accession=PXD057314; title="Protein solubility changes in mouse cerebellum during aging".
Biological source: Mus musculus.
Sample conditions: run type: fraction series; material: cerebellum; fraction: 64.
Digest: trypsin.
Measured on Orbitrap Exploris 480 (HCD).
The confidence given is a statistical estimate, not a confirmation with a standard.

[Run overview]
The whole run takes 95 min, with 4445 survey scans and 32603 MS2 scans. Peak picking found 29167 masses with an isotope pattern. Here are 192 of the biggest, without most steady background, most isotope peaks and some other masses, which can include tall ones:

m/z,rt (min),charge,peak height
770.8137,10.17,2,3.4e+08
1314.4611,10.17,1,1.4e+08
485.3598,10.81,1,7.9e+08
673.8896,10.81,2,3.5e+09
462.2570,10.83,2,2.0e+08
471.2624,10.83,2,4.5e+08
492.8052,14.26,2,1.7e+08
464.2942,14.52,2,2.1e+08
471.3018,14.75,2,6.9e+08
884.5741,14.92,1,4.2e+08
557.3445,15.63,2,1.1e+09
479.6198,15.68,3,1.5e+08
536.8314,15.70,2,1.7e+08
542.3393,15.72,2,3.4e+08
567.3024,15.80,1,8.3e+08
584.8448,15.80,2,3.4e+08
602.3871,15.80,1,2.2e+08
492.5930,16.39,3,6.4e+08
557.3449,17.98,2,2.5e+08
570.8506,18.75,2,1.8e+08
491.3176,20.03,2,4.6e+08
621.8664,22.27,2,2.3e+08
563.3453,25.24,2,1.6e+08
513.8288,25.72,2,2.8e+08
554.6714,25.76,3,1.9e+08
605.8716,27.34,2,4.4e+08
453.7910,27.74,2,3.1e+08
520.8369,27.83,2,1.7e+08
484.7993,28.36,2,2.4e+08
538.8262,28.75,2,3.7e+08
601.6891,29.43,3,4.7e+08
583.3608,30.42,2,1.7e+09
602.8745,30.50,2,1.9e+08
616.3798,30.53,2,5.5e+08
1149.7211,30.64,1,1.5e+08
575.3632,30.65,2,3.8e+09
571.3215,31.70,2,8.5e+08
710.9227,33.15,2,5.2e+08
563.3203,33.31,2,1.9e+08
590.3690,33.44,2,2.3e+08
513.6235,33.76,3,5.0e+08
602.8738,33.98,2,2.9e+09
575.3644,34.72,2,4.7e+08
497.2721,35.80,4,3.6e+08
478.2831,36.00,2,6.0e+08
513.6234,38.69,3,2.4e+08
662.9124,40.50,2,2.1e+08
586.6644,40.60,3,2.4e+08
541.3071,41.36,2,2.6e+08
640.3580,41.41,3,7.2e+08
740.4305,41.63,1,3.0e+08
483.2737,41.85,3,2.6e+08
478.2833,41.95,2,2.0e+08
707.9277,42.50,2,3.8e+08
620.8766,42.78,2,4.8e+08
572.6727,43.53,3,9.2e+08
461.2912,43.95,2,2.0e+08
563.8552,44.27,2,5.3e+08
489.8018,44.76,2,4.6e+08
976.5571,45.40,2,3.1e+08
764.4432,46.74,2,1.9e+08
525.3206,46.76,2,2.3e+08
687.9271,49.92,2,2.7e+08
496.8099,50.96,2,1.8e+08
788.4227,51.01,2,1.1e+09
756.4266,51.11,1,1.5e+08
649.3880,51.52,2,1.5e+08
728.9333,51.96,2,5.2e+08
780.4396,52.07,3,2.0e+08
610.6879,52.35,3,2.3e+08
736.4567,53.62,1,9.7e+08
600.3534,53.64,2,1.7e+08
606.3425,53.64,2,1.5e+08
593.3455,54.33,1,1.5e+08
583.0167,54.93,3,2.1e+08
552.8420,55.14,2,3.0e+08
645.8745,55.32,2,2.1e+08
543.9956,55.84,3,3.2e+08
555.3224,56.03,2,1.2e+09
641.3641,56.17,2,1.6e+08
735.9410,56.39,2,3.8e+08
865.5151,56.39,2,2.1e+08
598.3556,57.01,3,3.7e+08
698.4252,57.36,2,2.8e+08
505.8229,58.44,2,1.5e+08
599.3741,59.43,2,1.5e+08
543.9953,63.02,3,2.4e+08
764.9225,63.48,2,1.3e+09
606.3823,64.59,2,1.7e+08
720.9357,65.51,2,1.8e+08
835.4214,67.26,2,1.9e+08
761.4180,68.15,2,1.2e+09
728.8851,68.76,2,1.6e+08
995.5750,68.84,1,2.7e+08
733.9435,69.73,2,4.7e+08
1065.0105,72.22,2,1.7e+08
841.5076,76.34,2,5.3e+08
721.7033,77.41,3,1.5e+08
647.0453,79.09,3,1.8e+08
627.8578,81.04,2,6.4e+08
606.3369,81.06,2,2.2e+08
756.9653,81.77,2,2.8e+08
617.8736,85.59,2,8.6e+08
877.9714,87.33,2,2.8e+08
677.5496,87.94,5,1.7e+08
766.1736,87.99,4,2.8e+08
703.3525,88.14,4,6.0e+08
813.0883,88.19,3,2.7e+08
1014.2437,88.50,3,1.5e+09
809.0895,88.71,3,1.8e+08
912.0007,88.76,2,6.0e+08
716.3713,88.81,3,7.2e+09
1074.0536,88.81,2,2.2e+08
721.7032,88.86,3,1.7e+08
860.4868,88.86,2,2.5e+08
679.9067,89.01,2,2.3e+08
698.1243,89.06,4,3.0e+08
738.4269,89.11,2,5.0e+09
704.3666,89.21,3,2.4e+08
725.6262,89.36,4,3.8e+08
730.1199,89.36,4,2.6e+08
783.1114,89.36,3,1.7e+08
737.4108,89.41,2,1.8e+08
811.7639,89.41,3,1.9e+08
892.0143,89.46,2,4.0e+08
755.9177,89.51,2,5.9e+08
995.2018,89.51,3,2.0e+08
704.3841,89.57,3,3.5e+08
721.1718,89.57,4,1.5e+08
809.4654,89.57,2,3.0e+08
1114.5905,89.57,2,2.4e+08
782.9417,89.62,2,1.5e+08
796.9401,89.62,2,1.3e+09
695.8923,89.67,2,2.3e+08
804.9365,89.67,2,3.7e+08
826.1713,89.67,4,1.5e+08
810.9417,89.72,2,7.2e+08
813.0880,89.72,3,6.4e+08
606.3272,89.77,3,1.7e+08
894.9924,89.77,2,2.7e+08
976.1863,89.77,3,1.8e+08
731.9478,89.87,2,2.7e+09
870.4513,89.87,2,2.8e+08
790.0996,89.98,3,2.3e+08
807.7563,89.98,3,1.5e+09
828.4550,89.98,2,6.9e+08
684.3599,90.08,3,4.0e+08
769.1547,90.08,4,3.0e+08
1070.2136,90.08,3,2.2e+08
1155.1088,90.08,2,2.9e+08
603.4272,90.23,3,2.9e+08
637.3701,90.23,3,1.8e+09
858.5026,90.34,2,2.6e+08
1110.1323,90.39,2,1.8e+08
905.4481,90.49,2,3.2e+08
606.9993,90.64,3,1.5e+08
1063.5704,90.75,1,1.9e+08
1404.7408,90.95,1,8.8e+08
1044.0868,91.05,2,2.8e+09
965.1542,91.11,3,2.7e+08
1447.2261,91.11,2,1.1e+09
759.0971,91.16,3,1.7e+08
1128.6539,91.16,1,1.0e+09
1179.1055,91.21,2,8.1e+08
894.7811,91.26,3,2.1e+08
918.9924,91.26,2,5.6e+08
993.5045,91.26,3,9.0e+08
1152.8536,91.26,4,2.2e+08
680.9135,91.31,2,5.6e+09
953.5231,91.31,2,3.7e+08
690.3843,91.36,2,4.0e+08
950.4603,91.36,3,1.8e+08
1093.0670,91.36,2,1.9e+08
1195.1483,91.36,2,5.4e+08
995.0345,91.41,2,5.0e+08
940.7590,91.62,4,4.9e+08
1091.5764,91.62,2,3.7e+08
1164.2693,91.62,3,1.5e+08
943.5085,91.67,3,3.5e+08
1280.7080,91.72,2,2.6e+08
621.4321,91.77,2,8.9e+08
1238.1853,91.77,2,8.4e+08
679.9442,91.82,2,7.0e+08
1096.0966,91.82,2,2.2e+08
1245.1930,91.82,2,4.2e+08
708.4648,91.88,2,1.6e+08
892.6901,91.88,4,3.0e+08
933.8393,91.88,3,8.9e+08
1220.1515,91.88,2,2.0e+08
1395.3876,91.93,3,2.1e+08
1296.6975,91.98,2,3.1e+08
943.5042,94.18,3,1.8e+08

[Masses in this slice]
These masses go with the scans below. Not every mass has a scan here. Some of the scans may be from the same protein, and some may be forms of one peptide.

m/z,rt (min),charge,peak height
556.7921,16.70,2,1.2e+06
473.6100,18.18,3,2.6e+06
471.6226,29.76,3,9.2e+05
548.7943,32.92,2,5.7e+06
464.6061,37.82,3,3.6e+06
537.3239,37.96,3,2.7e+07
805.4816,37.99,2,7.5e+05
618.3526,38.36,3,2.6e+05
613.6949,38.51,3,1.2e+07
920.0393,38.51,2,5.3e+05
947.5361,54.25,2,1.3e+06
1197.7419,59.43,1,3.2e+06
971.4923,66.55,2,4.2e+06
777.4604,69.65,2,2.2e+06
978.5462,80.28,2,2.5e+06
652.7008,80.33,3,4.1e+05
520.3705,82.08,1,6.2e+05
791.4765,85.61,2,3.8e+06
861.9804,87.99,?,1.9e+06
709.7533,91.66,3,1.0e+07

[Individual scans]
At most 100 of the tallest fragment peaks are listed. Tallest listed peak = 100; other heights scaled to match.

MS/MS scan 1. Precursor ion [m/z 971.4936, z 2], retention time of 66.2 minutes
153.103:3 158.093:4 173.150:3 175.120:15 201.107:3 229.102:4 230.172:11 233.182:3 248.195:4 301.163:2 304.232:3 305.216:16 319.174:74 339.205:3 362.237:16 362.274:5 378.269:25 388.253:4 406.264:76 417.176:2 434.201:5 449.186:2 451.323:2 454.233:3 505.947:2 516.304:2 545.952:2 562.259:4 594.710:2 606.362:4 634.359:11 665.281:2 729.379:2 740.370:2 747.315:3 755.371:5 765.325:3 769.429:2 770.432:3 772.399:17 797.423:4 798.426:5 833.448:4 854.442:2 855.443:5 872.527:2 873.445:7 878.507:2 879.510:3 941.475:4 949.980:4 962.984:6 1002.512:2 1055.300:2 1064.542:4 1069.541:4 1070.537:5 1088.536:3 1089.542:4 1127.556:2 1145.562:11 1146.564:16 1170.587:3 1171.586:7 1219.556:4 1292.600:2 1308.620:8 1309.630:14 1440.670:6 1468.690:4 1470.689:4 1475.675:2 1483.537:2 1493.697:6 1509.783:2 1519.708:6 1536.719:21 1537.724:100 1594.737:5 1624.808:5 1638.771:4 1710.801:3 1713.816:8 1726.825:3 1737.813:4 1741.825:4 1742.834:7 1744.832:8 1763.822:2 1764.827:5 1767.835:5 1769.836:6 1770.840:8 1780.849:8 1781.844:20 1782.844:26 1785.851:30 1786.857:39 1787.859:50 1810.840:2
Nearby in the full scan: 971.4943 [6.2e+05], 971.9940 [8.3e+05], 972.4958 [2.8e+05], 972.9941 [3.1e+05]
Assigned peaks:
| m/z | ion |
|---|---|
| 406.264 | b1 |
| 319.174 | y3 |
| 378.269 | a1 |
| 1536.719 | y14 |
| 772.399 | y7 |
| 1146.564 | y11 isotope |
| 305.216 | intact tag |
| 175.120 | y1 |
| 1145.562 | y11 |
| 634.359 | b3 |
| 1308.620 | y12 |
| 873.445 | y8 |
| 962.984 | precursor-17^2+ |
| 1070.537 | y10-18 |
| 434.201 | y4 |
| 855.443 | y8-18 |
| 755.371 | y7-17 |
| 1069.541 | b7 |
| 1089.542 | y10 isotope |
| 562.259 | y5 |
| 797.423 | b4 |
| 158.093 | y1-17 |
| 941.475 | b6 |
| 606.362 | a3 |
| 1088.536 | y10 |
| 1170.587 | b8 |
| 454.233 | int PLQD |
| 339.205 | int PLQ |
| 1127.556 | y11-18 |
| 417.176 | y4-17 |
| 854.442 | b5 |
| 769.429 | a4 |
| 301.163 | y3-18 |
| 449.186 | int PMYG |
Proposed peptides: {"[TMTpro]-TPMYGSQTPLQDGSR": "very high, 99%"}

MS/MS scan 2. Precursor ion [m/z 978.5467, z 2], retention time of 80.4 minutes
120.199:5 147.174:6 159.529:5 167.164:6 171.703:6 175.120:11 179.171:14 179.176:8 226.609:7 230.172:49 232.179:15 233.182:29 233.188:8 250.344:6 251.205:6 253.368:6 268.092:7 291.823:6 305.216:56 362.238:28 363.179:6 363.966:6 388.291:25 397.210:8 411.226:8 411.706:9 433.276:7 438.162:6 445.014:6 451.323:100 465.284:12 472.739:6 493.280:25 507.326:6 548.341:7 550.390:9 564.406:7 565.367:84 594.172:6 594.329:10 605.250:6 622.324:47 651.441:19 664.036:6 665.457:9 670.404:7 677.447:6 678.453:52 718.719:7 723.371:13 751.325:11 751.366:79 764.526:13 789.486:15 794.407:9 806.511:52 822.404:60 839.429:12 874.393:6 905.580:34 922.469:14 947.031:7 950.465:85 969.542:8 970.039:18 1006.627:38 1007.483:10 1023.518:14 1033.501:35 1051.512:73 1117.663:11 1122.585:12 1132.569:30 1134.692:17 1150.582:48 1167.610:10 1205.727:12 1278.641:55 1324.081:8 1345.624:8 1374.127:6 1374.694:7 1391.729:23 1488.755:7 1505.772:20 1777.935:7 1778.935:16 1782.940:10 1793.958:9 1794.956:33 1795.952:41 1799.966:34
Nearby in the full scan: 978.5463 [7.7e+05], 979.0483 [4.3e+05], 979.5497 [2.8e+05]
Assigned peaks:
| m/z | ion |
|---|---|
| 451.323 | y1 |
| 950.465 | b6 |
| 565.367 | y2 |
| 751.366 | b4 |
| 1051.512 | b7 |
| 822.404 | b5 |
| 305.216 | intact tag |
| 1278.641 | b9 |
| 806.511 | y4 |
| 678.453 | y3 |
| 1150.582 | b8 |
| 622.324 | b3 |
| 1006.627 | y6 |
| 1033.501 | b7-18 |
| 905.580 | y5 |
| 1132.569 | b8-18 |
| 362.238 | b1 |
| 493.280 | b2 |
| 1391.729 | b10 |
| 1505.772 | b11 |
| 970.039 | precursor-17^2+ |
| 1134.692 | y7 |
| 789.486 | y4-17 |
| 1023.518 | a7 |
| 922.469 | a6 |
| 723.371 | a4 |
| 465.284 | a2 |
| 1122.585 | a8 |
| 1205.727 | y8 |
| 1117.663 | y7-17 |
| 594.329 | a3 |
| 794.407 | a5 |
| 969.542 | precursor-18^2+ |
| 1488.755 | b11-17 |
| 548.341 | y2-17 |
| 1374.694 | b10-17 |
Proposed peptides: {"[TMTpro]-GMEEAQTVQLNK[TMTpro]": "very high, 99%"}

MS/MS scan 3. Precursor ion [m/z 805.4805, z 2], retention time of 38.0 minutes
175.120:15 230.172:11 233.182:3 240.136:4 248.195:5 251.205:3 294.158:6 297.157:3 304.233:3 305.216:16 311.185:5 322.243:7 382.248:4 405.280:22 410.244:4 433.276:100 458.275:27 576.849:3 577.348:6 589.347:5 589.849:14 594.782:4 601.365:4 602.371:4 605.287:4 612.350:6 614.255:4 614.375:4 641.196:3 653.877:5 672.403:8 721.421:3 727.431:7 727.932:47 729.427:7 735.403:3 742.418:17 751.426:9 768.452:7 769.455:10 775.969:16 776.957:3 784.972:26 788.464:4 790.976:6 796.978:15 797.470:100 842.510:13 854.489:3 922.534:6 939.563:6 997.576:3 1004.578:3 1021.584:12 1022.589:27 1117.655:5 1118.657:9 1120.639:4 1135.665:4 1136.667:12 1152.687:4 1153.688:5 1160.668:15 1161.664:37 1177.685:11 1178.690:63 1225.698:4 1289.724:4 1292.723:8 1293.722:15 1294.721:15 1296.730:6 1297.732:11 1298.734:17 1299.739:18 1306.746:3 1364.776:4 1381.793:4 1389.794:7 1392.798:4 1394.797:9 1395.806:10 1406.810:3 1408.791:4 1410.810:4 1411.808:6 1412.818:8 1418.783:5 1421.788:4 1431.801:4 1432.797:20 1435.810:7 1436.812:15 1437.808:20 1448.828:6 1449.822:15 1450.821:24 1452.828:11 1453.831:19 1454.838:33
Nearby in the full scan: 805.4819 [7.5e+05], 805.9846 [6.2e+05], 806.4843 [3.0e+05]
Assigned peaks:
| m/z | ion |
|---|---|
| 433.276 | b1 |
| 458.275 | y4 |
| 405.280 | a1 |
| 305.216 | intact tag |
| 175.120 | y1 |
| 1160.668 | y12-17 |
| 842.510 | b6 |
| 1177.685 | y12 |
| 751.426 | y7-17 |
| 672.403 | b4 |
| 768.452 | y7 |
| 729.427 | b5 |
| 922.534 | b7-17 |
| 939.563 | b7 |
| 1153.688 | b9 isotope |
| 589.347 | y12^2+ |
| 311.185 | int PGR |
| 601.365 | b3 |
| 614.375 | y5 |
| 410.244 | int PAAGL |
| 1135.665 | b9-17 |
| 1152.687 | b9 |
| 240.136 | int PAA |
| 297.157 | int PAAG |
| 576.849 | b9^2+ |
Proposed peptides: {"[TMTpro]-QPAAGLPGRPVSR": "very high, 99%"}

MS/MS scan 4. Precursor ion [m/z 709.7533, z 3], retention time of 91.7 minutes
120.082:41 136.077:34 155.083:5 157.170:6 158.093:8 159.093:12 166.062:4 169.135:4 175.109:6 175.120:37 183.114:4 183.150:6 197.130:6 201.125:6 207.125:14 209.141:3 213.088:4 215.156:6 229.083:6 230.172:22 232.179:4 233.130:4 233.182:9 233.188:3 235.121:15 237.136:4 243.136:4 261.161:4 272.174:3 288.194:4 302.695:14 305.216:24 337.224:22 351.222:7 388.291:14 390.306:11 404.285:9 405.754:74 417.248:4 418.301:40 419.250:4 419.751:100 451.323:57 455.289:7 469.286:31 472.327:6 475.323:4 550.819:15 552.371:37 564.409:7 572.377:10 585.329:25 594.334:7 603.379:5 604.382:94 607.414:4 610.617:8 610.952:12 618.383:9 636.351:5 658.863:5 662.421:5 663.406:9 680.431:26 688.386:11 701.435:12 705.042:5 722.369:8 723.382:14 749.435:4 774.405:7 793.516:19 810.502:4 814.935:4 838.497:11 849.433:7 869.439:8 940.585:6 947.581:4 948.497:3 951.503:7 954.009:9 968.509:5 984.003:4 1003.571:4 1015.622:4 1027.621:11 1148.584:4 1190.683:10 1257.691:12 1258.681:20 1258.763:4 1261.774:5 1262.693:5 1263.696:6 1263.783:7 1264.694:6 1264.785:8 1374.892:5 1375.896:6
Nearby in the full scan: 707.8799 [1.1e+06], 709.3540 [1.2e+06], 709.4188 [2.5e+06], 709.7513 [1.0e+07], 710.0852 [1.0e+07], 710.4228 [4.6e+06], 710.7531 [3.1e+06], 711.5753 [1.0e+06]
Assigned peaks:
| m/z | ion |
|---|---|
| 419.751 | b4^2+ |
| 604.382 | b2 |
| 451.323 | y1 |
| 120.082 | imm F |
| 418.301 | b1 |
| 552.371 | y2 |
| 136.077 | imm Y |
| 469.286 | b5^2+ |
| 680.431 | y3 |
| 585.329 | b7-18^2+ |
| 305.216 | intact tag |
| 793.516 | y4 |
| 235.121 | int PH |
| 550.819 | b6^2+ |
| 207.125 | int PH-28 |
| 159.093 | imm W |
| 701.435 | b3 |
| 838.497 | b4 |
| 390.306 | a1 |
| 1027.621 | y6 |
| 1190.683 | y7 |
| 663.406 | y3-17 |
| 594.334 | b7^2+ |
| 940.585 | y5 |
| 658.863 | b8-18^2+ |
| 662.421 | y3-18 |
| 810.502 | a4 |
| 261.161 | int FL |
| 237.136 | int HV |
| 209.141 | int HV-28 |
Proposed peptides: {"[TMTpro]-IWPHVYSFLQTK[TMTpro]": "very high, 99%"}

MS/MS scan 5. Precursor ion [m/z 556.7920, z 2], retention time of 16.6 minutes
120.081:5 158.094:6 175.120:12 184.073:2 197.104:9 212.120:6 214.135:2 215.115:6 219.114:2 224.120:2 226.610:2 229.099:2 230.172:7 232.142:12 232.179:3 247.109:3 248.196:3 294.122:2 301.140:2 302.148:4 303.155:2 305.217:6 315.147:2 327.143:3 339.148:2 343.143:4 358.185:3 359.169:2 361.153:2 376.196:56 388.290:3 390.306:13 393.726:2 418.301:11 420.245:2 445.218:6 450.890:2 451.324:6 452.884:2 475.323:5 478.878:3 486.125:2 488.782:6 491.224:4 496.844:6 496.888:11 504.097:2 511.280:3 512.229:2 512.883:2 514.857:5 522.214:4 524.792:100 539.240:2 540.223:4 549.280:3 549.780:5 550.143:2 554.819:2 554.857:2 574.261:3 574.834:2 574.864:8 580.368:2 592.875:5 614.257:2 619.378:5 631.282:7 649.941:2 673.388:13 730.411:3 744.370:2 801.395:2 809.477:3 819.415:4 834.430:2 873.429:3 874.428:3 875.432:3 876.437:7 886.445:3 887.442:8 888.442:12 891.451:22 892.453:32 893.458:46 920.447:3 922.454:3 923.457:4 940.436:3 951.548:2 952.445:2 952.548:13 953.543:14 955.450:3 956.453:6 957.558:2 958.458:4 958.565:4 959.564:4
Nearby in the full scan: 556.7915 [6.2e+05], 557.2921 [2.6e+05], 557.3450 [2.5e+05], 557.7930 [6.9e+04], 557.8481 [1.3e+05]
Assigned peaks:
| m/z | ion |
|---|---|
| 524.792 | precursor-64^2+ |
| 376.196 | y4 |
| 390.306 | a1 |
| 673.388 | b4-64 |
| 232.142 | y2 |
| 175.120 | y1 |
| 418.301 | b1 |
| 631.282 | y7-64 |
| 305.217 | intact tag |
| 158.094 | y1-17 |
| 215.115 | y2-17 |
| 475.323 | b2 |
| 302.148 | y3-17 |
| 491.224 | y5 |
| 574.261 | y6-64 |
| 730.411 | b5-64 |
| 920.447 | b7-18 |
| 358.185 | y4-18 |
| 359.169 | y4-17 |
Proposed peptides: {"[TMTpro]-IGM[Oxidation]DGSGR": "very high, 99%"}

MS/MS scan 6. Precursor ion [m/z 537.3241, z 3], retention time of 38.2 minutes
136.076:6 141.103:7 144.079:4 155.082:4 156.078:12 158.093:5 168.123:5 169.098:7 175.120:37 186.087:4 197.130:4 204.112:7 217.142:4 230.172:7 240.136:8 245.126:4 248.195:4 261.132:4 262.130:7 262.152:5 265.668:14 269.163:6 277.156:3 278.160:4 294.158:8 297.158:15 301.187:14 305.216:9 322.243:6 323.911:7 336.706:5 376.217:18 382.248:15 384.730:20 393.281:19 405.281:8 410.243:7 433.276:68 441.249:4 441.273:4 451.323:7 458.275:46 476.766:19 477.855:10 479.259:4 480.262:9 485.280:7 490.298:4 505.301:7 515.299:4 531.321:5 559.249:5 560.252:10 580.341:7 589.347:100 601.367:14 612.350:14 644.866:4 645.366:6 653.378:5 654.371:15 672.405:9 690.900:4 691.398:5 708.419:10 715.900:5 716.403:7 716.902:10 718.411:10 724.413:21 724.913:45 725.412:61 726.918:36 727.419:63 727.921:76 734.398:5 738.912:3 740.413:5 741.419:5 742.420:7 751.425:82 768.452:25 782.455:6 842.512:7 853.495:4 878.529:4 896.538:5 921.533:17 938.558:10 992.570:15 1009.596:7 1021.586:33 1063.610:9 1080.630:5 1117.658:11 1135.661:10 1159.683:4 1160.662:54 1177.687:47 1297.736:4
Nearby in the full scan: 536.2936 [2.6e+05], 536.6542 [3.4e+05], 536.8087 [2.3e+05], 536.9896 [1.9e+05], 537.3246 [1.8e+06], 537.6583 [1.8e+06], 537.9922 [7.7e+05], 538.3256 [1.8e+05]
The same neutral mass as scan 3, in a different charge state and at about the same time. Shared peaks include that scan's b3, b4, b6, y1, y4, y7, y12 and y12^2+.
Assigned peaks:
| m/z | ion |
|---|---|
| 589.347 | y12^2+ |
| 751.425 | y7-17 |
| 433.276 | b1 |
| 1160.662 | y12-17 |
| 1177.687 | y12 |
| 458.275 | y4 |
| 175.120 | y1 |
| 768.452 | y7 |
| 384.730 | y7^2+ |
| 376.217 | y7-17^2+ |
| 921.533 | y9-17 |
| 992.570 | y10-17 |
| 297.158 | int PAAG |
| 654.371 | y6-17 |
| 601.367 | b3 |
| 938.558 | y9 |
| 1135.661 | b9-17 |
| 305.216 | intact tag |
| 672.405 | b4 |
| 1063.610 | y11-17 |
| 405.281 | a1 |
| 240.136 | int PAA |
| 1009.596 | y10 |
| 580.341 | y12-18^2+ |
| 169.098 | int PA |
| 141.103 | int PA-28 |
| 505.301 | y10^2+ |
| 410.243 | int PAAGL |
| 842.512 | b6 |
| 1080.630 | y11 |
| 531.321 | precursor-18^3+ |
| 262.152 | y2 |
| 158.093 | y1-17 |
| 441.249 | y4-17 |
| 197.130 | int PV |
| 245.126 | y2-17 |
| 1159.683 | y12-18 |
| 155.082 | int PG |
| 441.273 | y8^2+ |
Proposed peptides: {"[TMTpro]-QPAAGLPGRPVSR": "very high, 99%"}

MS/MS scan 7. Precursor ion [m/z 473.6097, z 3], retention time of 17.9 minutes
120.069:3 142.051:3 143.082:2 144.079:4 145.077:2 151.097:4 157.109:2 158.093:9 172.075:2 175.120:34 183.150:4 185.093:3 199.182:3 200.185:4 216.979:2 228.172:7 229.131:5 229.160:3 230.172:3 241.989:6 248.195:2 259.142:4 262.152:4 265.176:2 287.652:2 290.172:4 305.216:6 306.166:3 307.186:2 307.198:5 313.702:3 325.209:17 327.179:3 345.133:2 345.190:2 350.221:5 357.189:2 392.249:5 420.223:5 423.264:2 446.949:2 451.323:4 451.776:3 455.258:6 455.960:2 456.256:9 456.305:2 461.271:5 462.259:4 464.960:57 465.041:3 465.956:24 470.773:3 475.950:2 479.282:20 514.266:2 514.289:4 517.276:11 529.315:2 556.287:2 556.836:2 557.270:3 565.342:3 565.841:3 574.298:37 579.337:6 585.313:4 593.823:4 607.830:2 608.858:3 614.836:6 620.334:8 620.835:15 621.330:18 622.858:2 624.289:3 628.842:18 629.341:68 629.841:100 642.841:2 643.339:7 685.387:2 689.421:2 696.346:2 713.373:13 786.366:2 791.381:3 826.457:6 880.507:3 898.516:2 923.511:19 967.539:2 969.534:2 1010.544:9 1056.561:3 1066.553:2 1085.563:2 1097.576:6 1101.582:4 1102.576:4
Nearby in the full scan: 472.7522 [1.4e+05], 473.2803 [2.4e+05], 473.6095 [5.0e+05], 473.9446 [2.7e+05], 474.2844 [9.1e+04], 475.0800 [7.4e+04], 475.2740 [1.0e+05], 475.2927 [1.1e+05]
Assigned peaks:
| m/z | ion |
|---|---|
| 574.298 | y6 |
| 175.120 | y1 |
| 479.282 | b2 |
| 923.511 | y9-17 |
| 713.373 | y7-17 |
| 517.276 | y5 |
| 1010.544 | y10-17 |
| 158.093 | y1-17 |
| 305.216 | intact tag |
| 579.337 | b9^2+ |
| 826.457 | y8-17 |
| 420.223 | y4 |
| 461.271 | b2-18 |
| 392.249 | b1 |
| 514.289 | y10^2+ |
| 462.259 | y9-17^2+ |
| 259.142 | y5^2+ |
| 262.152 | y2 |
| 557.270 | y6-17 |
| 451.776 | b6^2+ |
| 470.773 | y9^2+ |
| 689.421 | b4 |
| 157.109 | y1-18 |
| 345.190 | y3-18 |
| 622.858 | b10^2+ |
| 423.264 | b5^2+ |
| 556.287 | y6-18 |
| 287.652 | y6^2+ |
| 357.189 | y7-17^2+ |
Proposed peptides: {"[TMTpro]-SSPLRGPGTSR": "very high, 99%"}

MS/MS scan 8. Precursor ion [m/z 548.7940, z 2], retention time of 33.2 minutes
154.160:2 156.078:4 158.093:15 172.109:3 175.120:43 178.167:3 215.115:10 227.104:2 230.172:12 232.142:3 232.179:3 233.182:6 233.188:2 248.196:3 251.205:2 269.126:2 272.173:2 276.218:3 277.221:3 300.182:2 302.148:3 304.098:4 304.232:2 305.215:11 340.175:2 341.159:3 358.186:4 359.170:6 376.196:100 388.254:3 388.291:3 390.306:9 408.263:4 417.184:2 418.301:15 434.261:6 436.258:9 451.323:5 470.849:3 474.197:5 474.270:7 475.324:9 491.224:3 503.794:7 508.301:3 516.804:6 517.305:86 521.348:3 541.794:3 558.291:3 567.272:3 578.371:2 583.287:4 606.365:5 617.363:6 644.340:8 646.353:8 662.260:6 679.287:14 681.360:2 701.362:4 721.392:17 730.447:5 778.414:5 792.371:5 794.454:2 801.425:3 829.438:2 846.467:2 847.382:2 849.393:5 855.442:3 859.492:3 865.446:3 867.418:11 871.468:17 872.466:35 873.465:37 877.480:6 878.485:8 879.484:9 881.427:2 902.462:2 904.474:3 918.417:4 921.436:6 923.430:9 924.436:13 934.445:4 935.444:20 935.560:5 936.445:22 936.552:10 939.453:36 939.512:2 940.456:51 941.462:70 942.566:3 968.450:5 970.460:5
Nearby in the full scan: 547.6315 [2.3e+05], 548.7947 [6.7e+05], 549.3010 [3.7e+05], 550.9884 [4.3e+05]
Relative to scan 5, the neutral mass is about 16.00 Da lighter. Shared peaks include that scan's b1, b2, y1, y2, y4 and y5.
Assigned peaks:
| m/z | ion |
|---|---|
| 376.196 | y4 |
| 175.120 | y1 |
| 721.392 | b4 |
| 158.093 | y1-17 |
| 418.301 | b1 |
| 679.287 | y7 |
| 305.215 | intact tag |
| 215.115 | y2-17 |
| 390.306 | a1 |
| 475.324 | b2 |
| 662.260 | y7-17 |
| 359.170 | y4-17 |
| 606.365 | b3 |
| 474.197 | y5-17 |
| 778.414 | b5 |
| 358.186 | y4-18 |
| 304.098 | int GMD |
| 302.148 | y3-17 |
| 232.142 | y2 |
| 491.224 | y5 |
| 865.446 | b6 |
| 578.371 | a3 |
Proposed peptides: {"[TMTpro]-IGMDGSGR": "very high, 99%"}

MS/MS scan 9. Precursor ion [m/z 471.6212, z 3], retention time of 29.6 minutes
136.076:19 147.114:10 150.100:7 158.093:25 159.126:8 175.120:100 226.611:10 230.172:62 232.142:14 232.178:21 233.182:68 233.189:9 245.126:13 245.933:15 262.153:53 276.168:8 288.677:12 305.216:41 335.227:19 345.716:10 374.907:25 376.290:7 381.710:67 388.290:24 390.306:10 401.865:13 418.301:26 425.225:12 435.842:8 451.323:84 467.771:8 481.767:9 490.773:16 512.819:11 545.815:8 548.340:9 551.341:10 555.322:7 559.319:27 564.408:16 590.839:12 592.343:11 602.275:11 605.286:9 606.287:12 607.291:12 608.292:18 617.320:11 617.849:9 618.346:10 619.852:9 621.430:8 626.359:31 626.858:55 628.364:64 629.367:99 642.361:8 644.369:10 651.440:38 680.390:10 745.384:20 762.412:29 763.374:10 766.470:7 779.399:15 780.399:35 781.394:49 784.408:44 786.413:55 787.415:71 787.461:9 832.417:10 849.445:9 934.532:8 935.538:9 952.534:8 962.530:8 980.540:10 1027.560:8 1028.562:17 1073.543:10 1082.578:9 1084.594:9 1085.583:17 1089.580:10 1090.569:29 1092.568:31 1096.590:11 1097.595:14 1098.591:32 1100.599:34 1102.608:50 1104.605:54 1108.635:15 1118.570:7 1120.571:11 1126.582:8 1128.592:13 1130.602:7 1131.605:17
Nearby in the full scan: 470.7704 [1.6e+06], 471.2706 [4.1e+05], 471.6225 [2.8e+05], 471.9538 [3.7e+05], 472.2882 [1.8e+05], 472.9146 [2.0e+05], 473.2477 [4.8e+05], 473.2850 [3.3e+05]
Assigned peaks:
| m/z | ion |
|---|---|
| 451.323 | y1 |
| 381.710 | b4^2+ |
| 305.216 | intact tag |
| 651.440 | y3 |
| 762.412 | b4 |
| 559.319 | b2-17 |
| 745.384 | b4-17 |
| 564.408 | y2 |
| 425.225 | b5^2+ |
| 288.677 | b2^2+ |
| 832.417 | b5-17 |
| 935.538 | y6-18 isotope |
| 849.445 | b5 |
| 481.767 | b6^2+ |
| 952.534 | y6 |
| 934.532 | y6-18 |
| 962.530 | b6 |
| 766.470 | y4 |
Proposed peptides: {"[TMTpro]-RDADSLK[TMTpro]": "very high, 99%"}

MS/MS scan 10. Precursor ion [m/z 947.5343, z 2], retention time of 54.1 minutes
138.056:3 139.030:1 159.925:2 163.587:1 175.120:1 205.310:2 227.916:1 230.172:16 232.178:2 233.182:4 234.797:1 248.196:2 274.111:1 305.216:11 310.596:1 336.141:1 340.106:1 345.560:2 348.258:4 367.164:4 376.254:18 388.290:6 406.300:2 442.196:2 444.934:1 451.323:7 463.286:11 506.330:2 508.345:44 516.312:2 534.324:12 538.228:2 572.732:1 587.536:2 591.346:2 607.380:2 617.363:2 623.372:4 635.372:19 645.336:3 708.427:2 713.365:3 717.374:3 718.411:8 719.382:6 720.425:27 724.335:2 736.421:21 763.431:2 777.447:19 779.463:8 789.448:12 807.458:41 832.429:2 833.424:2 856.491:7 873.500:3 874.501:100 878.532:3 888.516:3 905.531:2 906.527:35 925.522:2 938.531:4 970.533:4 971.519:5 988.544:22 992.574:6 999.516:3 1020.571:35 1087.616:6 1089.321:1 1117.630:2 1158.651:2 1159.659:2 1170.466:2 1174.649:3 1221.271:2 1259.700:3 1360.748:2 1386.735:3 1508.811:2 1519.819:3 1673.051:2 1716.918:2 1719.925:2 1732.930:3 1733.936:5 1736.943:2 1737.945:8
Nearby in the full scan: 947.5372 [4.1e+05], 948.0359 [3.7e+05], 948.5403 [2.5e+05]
Assigned peaks:
| m/z | ion |
|---|---|
| 874.501 | y6 |
| 508.345 | y2 |
| 807.458 | b6 |
| 906.527 | b7 |
| 1020.571 | b8 |
| 720.425 | y4 |
| 988.544 | y7 |
| 736.421 | b5 |
| 635.372 | b4 |
| 777.447 | y5 |
| 376.254 | b1 |
| 789.448 | b6-18 |
| 534.324 | b3 |
| 463.286 | b2 |
| 305.216 | intact tag |
| 779.463 | a6 |
| 718.411 | b5-18 |
| 856.491 | y6-18 |
| 451.323 | y1 |
| 992.574 | a8 |
| 1087.616 | y8 |
| 971.519 | y7-17 |
| 348.258 | a1 |
| 367.164 | int PGPD |
| 970.533 | y7-18 |
| 938.531 | precursor-18^2+ |
| 623.372 | y3 |
| 1259.700 | y10 |
| 888.516 | b7-18 |
| 878.532 | a7 |
| 1386.735 | b12 |
| 1174.649 | b10 |
| 506.330 | a3 |
| 1117.630 | b9 |
| 1159.659 | y9 isotope |
| 708.427 | a5 |
| 617.363 | b4-18 |
| 1158.651 | y9 |
| 516.312 | b3-18 |
| 607.380 | a4 |
| 1360.748 | y11 |
Proposed peptides: {"[TMTpro]-ASATTAVNPGPDGK[TMTpro]": "very high, 99%"}

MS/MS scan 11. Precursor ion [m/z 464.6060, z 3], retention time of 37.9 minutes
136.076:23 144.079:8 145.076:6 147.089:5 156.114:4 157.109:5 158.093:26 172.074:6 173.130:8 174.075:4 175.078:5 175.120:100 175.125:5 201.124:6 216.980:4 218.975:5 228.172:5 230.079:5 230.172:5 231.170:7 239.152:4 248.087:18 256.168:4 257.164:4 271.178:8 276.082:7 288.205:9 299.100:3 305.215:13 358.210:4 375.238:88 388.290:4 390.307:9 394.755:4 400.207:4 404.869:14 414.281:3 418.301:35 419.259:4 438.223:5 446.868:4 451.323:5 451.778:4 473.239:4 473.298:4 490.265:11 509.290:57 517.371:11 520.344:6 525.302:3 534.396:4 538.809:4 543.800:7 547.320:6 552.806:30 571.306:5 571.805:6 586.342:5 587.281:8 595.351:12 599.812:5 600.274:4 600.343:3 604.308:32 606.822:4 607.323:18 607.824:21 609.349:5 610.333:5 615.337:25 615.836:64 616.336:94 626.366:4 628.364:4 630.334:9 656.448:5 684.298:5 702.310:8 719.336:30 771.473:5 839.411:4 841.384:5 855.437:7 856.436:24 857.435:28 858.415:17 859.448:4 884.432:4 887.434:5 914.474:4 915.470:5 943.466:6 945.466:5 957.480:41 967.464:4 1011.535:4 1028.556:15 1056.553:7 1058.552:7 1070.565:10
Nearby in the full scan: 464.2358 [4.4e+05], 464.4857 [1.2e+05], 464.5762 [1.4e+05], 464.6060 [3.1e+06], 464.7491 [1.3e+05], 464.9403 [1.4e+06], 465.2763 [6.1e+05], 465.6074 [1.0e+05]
Assigned peaks:
| m/z | ion |
|---|---|
| 175.120 | y1 |
| 375.238 | y3 |
| 509.290 | b6^2+ |
| 957.480 | y8-17 |
| 418.301 | b1 |
| 604.308 | y5 |
| 552.806 | b7^2+ |
| 719.336 | y6 |
| 857.435 | y7-18 |
| 158.093 | y1-17 |
| 858.415 | y7-17 |
| 305.215 | intact tag |
| 517.371 | b2 |
| 490.265 | y4 |
| 288.205 | y2 |
| 390.307 | a1 |
| 173.130 | int SL-28 |
| 271.178 | y2-17 |
| 702.310 | y6-17 |
| 587.281 | y5-17 |
| 543.800 | b7-18^2+ |
| 201.124 | int SL |
| 609.349 | b8^2+ |
| 438.223 | y7^2+ |
| 157.109 | y1-18 |
| 771.473 | b4-17 |
| 230.079 | int DN |
| 656.448 | b3-17 |
| 451.778 | b5^2+ |
| 358.210 | y3-17 |
| 394.755 | b4^2+ |
| 473.239 | y4-17 |
| 600.343 | b8-18^2+ |
Proposed peptides: {"[TMTpro]-LVRDNDSLR": "very high, 99%"}

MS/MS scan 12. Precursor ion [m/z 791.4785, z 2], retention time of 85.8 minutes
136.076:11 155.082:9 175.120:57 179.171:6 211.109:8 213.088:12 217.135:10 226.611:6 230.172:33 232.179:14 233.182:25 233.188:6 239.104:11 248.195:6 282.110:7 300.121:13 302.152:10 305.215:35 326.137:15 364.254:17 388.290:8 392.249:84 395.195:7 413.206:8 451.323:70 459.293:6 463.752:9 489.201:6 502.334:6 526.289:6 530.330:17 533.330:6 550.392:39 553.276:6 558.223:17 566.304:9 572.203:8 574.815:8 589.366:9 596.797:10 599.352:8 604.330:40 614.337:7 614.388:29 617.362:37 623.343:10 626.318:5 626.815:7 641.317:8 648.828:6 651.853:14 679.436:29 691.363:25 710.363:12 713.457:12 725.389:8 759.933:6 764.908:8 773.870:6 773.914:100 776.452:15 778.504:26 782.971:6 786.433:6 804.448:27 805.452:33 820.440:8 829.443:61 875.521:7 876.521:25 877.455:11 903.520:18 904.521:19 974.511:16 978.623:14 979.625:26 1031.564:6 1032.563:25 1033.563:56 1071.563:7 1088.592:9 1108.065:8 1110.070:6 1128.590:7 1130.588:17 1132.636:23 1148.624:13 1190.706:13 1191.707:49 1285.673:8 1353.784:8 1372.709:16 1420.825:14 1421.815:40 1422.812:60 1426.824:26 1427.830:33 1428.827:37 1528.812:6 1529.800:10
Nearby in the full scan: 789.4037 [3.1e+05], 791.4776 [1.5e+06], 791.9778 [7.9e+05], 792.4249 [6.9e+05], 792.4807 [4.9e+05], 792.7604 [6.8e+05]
Assigned peaks:
| m/z | ion |
|---|---|
| 392.249 | b1 |
| 451.323 | y1 |
| 604.330 | b3 |
| 550.392 | y2 |
| 305.215 | intact tag |
| 679.436 | y3 |
| 804.448 | b5 |
| 778.504 | y4 |
| 691.363 | b4 |
| 1032.563 | b7 |
| 904.521 | b6 isotope |
| 903.520 | b6 |
| 364.254 | a1 |
| 776.452 | a5 |
| 978.623 | y6 |
| 1190.706 | y8 |
| 300.121 | int PDS |
| 413.206 | int PDSI |
| 641.317 | int PDSIVE |
| 875.521 | a6 |
| 282.110 | int PDS-18 |
| 786.433 | b5-18 |
Proposed peptides: {"[TMTpro]-SPDSIVEVK[TMTpro]": "very high, 99%"}

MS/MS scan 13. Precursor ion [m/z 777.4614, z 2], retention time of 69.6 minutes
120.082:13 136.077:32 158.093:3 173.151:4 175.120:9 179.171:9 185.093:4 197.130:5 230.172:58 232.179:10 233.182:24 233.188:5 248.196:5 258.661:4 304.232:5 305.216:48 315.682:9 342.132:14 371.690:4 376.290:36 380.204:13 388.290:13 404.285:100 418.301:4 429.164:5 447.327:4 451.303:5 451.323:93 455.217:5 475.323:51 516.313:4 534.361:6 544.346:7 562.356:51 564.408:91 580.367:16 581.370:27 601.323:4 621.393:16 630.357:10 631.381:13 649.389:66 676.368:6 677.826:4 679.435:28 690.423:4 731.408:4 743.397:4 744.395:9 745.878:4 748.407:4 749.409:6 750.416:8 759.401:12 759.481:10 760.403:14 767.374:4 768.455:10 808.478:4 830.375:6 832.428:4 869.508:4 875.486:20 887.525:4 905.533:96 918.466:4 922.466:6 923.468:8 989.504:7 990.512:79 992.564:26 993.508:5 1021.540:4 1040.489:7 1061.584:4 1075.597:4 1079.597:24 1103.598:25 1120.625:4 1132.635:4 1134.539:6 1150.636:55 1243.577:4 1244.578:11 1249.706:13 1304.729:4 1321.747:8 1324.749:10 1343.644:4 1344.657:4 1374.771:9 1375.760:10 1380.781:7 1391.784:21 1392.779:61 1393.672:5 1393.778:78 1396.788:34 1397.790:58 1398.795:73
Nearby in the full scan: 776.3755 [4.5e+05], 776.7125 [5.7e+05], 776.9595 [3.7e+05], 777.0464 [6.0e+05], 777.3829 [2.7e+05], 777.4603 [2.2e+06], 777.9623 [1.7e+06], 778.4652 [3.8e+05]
Assigned peaks:
| m/z | ion |
|---|---|
| 404.285 | b1 |
| 905.533 | y5 |
| 451.323 | y1 |
| 564.408 | y2 |
| 990.512 | b7 |
| 649.389 | b4 |
| 1150.636 | y8 |
| 475.323 | b2 |
| 562.356 | b3 |
| 305.216 | intact tag |
| 376.290 | a1 |
| 679.435 | y3 |
| 992.564 | y6 |
| 1103.598 | b8 |
| 1079.597 | y7 |
| 875.486 | b6 |
| 621.393 | a4 |
| 342.132 | int PED |
| 631.381 | b4-18 |
| 768.455 | precursor-18^2+ |
| 544.346 | b3-18 |
| 534.361 | a3 |
| 429.164 | int SPED |
| 455.217 | int PEDL |
| 808.478 | y4 |
| 447.327 | a2 |
| 1132.635 | y8-18 |
| 887.525 | y5-18 |
| 1075.597 | a8 |
| 185.093 | int SP |
| 1061.584 | y7-18 |
Proposed peptides: {"[TMTpro]-VASSPEDLK[TMTpro]": "very high, 99%"}

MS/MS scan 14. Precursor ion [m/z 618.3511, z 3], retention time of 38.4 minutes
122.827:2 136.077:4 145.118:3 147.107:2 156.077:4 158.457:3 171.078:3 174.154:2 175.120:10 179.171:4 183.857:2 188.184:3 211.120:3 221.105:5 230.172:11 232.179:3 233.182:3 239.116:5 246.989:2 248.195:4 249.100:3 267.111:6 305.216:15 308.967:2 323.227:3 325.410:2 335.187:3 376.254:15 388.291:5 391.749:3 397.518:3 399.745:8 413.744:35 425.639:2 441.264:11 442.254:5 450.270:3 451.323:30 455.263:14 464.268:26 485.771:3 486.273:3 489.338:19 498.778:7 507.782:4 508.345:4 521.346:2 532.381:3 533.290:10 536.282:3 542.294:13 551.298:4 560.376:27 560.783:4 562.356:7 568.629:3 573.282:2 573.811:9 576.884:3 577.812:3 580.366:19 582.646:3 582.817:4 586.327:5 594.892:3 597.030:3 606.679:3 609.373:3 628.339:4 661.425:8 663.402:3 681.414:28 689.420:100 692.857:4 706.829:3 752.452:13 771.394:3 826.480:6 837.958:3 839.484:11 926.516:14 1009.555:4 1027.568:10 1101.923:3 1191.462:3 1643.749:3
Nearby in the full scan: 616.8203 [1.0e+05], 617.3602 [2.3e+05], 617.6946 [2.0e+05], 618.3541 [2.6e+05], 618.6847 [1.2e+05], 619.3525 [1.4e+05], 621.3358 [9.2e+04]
Assigned peaks:
| m/z | ion |
|---|---|
| 689.420 | b4 |
| 413.744 | b5^2+ |
| 451.323 | y1 |
| 681.414 | y3 |
| 560.376 | b3 |
| 464.268 | b6^2+ |
| 489.338 | b2 |
| 580.366 | y2 |
| 305.216 | intact tag |
| 376.254 | b1 |
| 455.263 | b6-18^2+ |
| 926.516 | y6 |
| 752.452 | y4 |
| 542.294 | b8-18^2+ |
| 839.484 | y5 |
| 1027.568 | y7 |
| 573.811 | y8-18^2+ |
| 661.425 | a4 |
| 498.778 | b7-18^2+ |
| 562.356 | y2-18 |
| 267.111 | int EH |
| 826.480 | b5 |
| 239.116 | int HT |
| 221.105 | int HT-18 |
| 1009.555 | y7-18 |
| 582.817 | y8^2+ |
| 551.298 | b8^2+ |
| 507.782 | b7^2+ |
| 628.339 | b10-18^2+ |
| 692.857 | b11-18^2+ |
| 577.812 | b9-18^2+ |
| 249.100 | int EH-18 |
| 663.402 | y3-18 |
| 211.120 | int HT-28 |
| 532.381 | a3 |
Proposed peptides: {"[TMTpro]-ALAEHTSSATEK[TMTpro]": "very high, 99%"}

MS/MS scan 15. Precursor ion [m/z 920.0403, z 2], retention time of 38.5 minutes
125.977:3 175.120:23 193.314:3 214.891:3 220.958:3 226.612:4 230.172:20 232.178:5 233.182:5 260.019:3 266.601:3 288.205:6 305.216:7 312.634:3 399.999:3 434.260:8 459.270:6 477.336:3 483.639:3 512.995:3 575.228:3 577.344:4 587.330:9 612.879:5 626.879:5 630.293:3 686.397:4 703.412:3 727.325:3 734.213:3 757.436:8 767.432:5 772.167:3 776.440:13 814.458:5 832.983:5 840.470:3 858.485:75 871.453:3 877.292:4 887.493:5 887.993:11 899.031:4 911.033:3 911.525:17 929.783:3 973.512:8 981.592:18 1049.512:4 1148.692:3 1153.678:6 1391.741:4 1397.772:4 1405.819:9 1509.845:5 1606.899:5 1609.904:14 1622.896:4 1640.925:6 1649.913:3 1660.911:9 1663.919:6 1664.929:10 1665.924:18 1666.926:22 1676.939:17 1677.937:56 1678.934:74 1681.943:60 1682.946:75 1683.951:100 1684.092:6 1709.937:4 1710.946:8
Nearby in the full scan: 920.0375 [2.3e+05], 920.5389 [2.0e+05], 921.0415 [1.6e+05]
Assigned peaks:
| m/z | ion |
|---|---|
| 858.485 | y8 |
| 175.120 | y1 |
| 981.592 | b3 |
| 911.525 | precursor-17^2+ |
| 776.440 | b9^2+ |
| 1405.819 | y10 |
| 587.330 | y5 |
| 434.260 | b1 |
| 757.436 | y7 |
| 973.512 | y9 |
| 305.216 | intact tag |
| 459.270 | y4 |
| 1153.678 | b5 |
| 288.205 | y2 |
| 626.879 | b6^2+ |
| 832.983 | b10^2+ |
| 767.432 | b9-18^2+ |
| 686.397 | y6 |
| 577.344 | b5^2+ |
| 840.470 | y8-18 |
| 911.033 | precursor-18^2+ |
| 703.412 | y10^2+ |
Proposed peptides: {"[TMTpro]-EK[TMTpro]DTAVQGNIR": "very high, 99%"}

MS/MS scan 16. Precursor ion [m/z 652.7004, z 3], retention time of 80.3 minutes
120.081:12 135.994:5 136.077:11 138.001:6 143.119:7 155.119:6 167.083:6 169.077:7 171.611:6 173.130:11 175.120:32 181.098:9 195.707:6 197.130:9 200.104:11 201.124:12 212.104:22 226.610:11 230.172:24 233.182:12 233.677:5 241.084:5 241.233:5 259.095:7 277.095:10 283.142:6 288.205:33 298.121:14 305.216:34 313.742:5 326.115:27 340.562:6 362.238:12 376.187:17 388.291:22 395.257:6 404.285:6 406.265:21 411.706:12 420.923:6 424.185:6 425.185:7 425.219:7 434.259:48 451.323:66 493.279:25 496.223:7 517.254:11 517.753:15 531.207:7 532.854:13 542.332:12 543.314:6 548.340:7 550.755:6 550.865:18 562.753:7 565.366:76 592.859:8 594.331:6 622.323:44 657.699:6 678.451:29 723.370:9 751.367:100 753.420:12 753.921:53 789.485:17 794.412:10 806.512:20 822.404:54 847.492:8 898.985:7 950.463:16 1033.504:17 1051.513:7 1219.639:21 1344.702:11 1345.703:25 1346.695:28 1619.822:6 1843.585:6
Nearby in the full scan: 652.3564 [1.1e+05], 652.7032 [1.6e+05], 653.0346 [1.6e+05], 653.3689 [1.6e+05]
Same neutral mass as scan 2, in a different charge state and at about the same time. Shared peaks include that scan's b4, b5, b6, b7, y1, y2, y3 and y4.
Assigned peaks:
| m/z | ion |
|---|---|
| 751.367 | b4 |
| 565.366 | y2 |
| 451.323 | y1 |
| 822.404 | b5 |
| 622.323 | b3 |
| 305.216 | intact tag |
| 678.451 | y3 |
| 493.279 | b2 |
| 806.512 | y4 |
| 1033.504 | b7-18 |
| 789.485 | y4-17 |
| 950.463 | b6 |
| 362.238 | b1 |
| 794.412 | a5 |
| 723.370 | a4 |
| 1051.513 | b7 |
| 548.340 | y2-17 |
| 594.331 | a3 |
Proposed peptides: {"[TMTpro]-GMEEAQTVQLNK[TMTpro]": "very high, 99%"}

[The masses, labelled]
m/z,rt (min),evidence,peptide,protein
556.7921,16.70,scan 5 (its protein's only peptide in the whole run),[TMTpro]-IGM[Oxidation]DGSGR,Lrp1 (rests on one peptide)
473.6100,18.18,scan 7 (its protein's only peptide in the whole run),[TMTpro]-SSPLRGPGTSR,Mobp (rests on one peptide)
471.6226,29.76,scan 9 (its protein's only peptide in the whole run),[TMTpro]-RDADSLK[TMTpro],Mocs3 (rests on one peptide)
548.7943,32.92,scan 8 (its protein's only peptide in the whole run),[TMTpro]-IGMDGSGR,Lrp1 (rests on one peptide)
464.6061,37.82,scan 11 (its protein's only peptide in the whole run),[TMTpro]-LVRDNDSLR,Coil (rests on one peptide)
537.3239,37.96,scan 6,[TMTpro]-QPAAGLPGRPVSR,Mapt
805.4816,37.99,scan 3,[TMTpro]-QPAAGLPGRPVSR,Mapt
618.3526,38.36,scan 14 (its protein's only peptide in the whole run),[TMTpro]-ALAEHTSSATEK[TMTpro],Mtrr (rests on one peptide)
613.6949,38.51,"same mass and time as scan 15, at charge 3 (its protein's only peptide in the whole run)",[TMTpro]-EK[TMTpro]DTAVQGNIR,Pef1 (rests on one peptide)
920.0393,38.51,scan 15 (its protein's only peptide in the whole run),[TMTpro]-EK[TMTpro]DTAVQGNIR,Pef1 (rests on one peptide)
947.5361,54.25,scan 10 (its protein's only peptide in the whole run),[TMTpro]-ASATTAVNPGPDGK[TMTpro],Crybb1 (rests on one peptide)
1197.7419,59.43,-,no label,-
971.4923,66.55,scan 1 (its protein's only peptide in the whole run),[TMTpro]-TPMYGSQTPLQDGSR,Supt5h (rests on one peptide)
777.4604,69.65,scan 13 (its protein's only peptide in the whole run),[TMTpro]-VASSPEDLK[TMTpro],Mrps27 (rests on one peptide)
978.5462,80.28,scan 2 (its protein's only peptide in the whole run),[TMTpro]-GMEEAQTVQLNK[TMTpro],Vps37b (rests on one peptide)
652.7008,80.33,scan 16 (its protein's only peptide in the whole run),[TMTpro]-GMEEAQTVQLNK[TMTpro],Vps37b (rests on one peptide)
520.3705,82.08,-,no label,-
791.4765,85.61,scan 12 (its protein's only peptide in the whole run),[TMTpro]-SPDSIVEVK[TMTpro],Pard6a (rests on one peptide)
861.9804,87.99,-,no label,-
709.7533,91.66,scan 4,[TMTpro]-IWPHVYSFLQTK[TMTpro],Ak3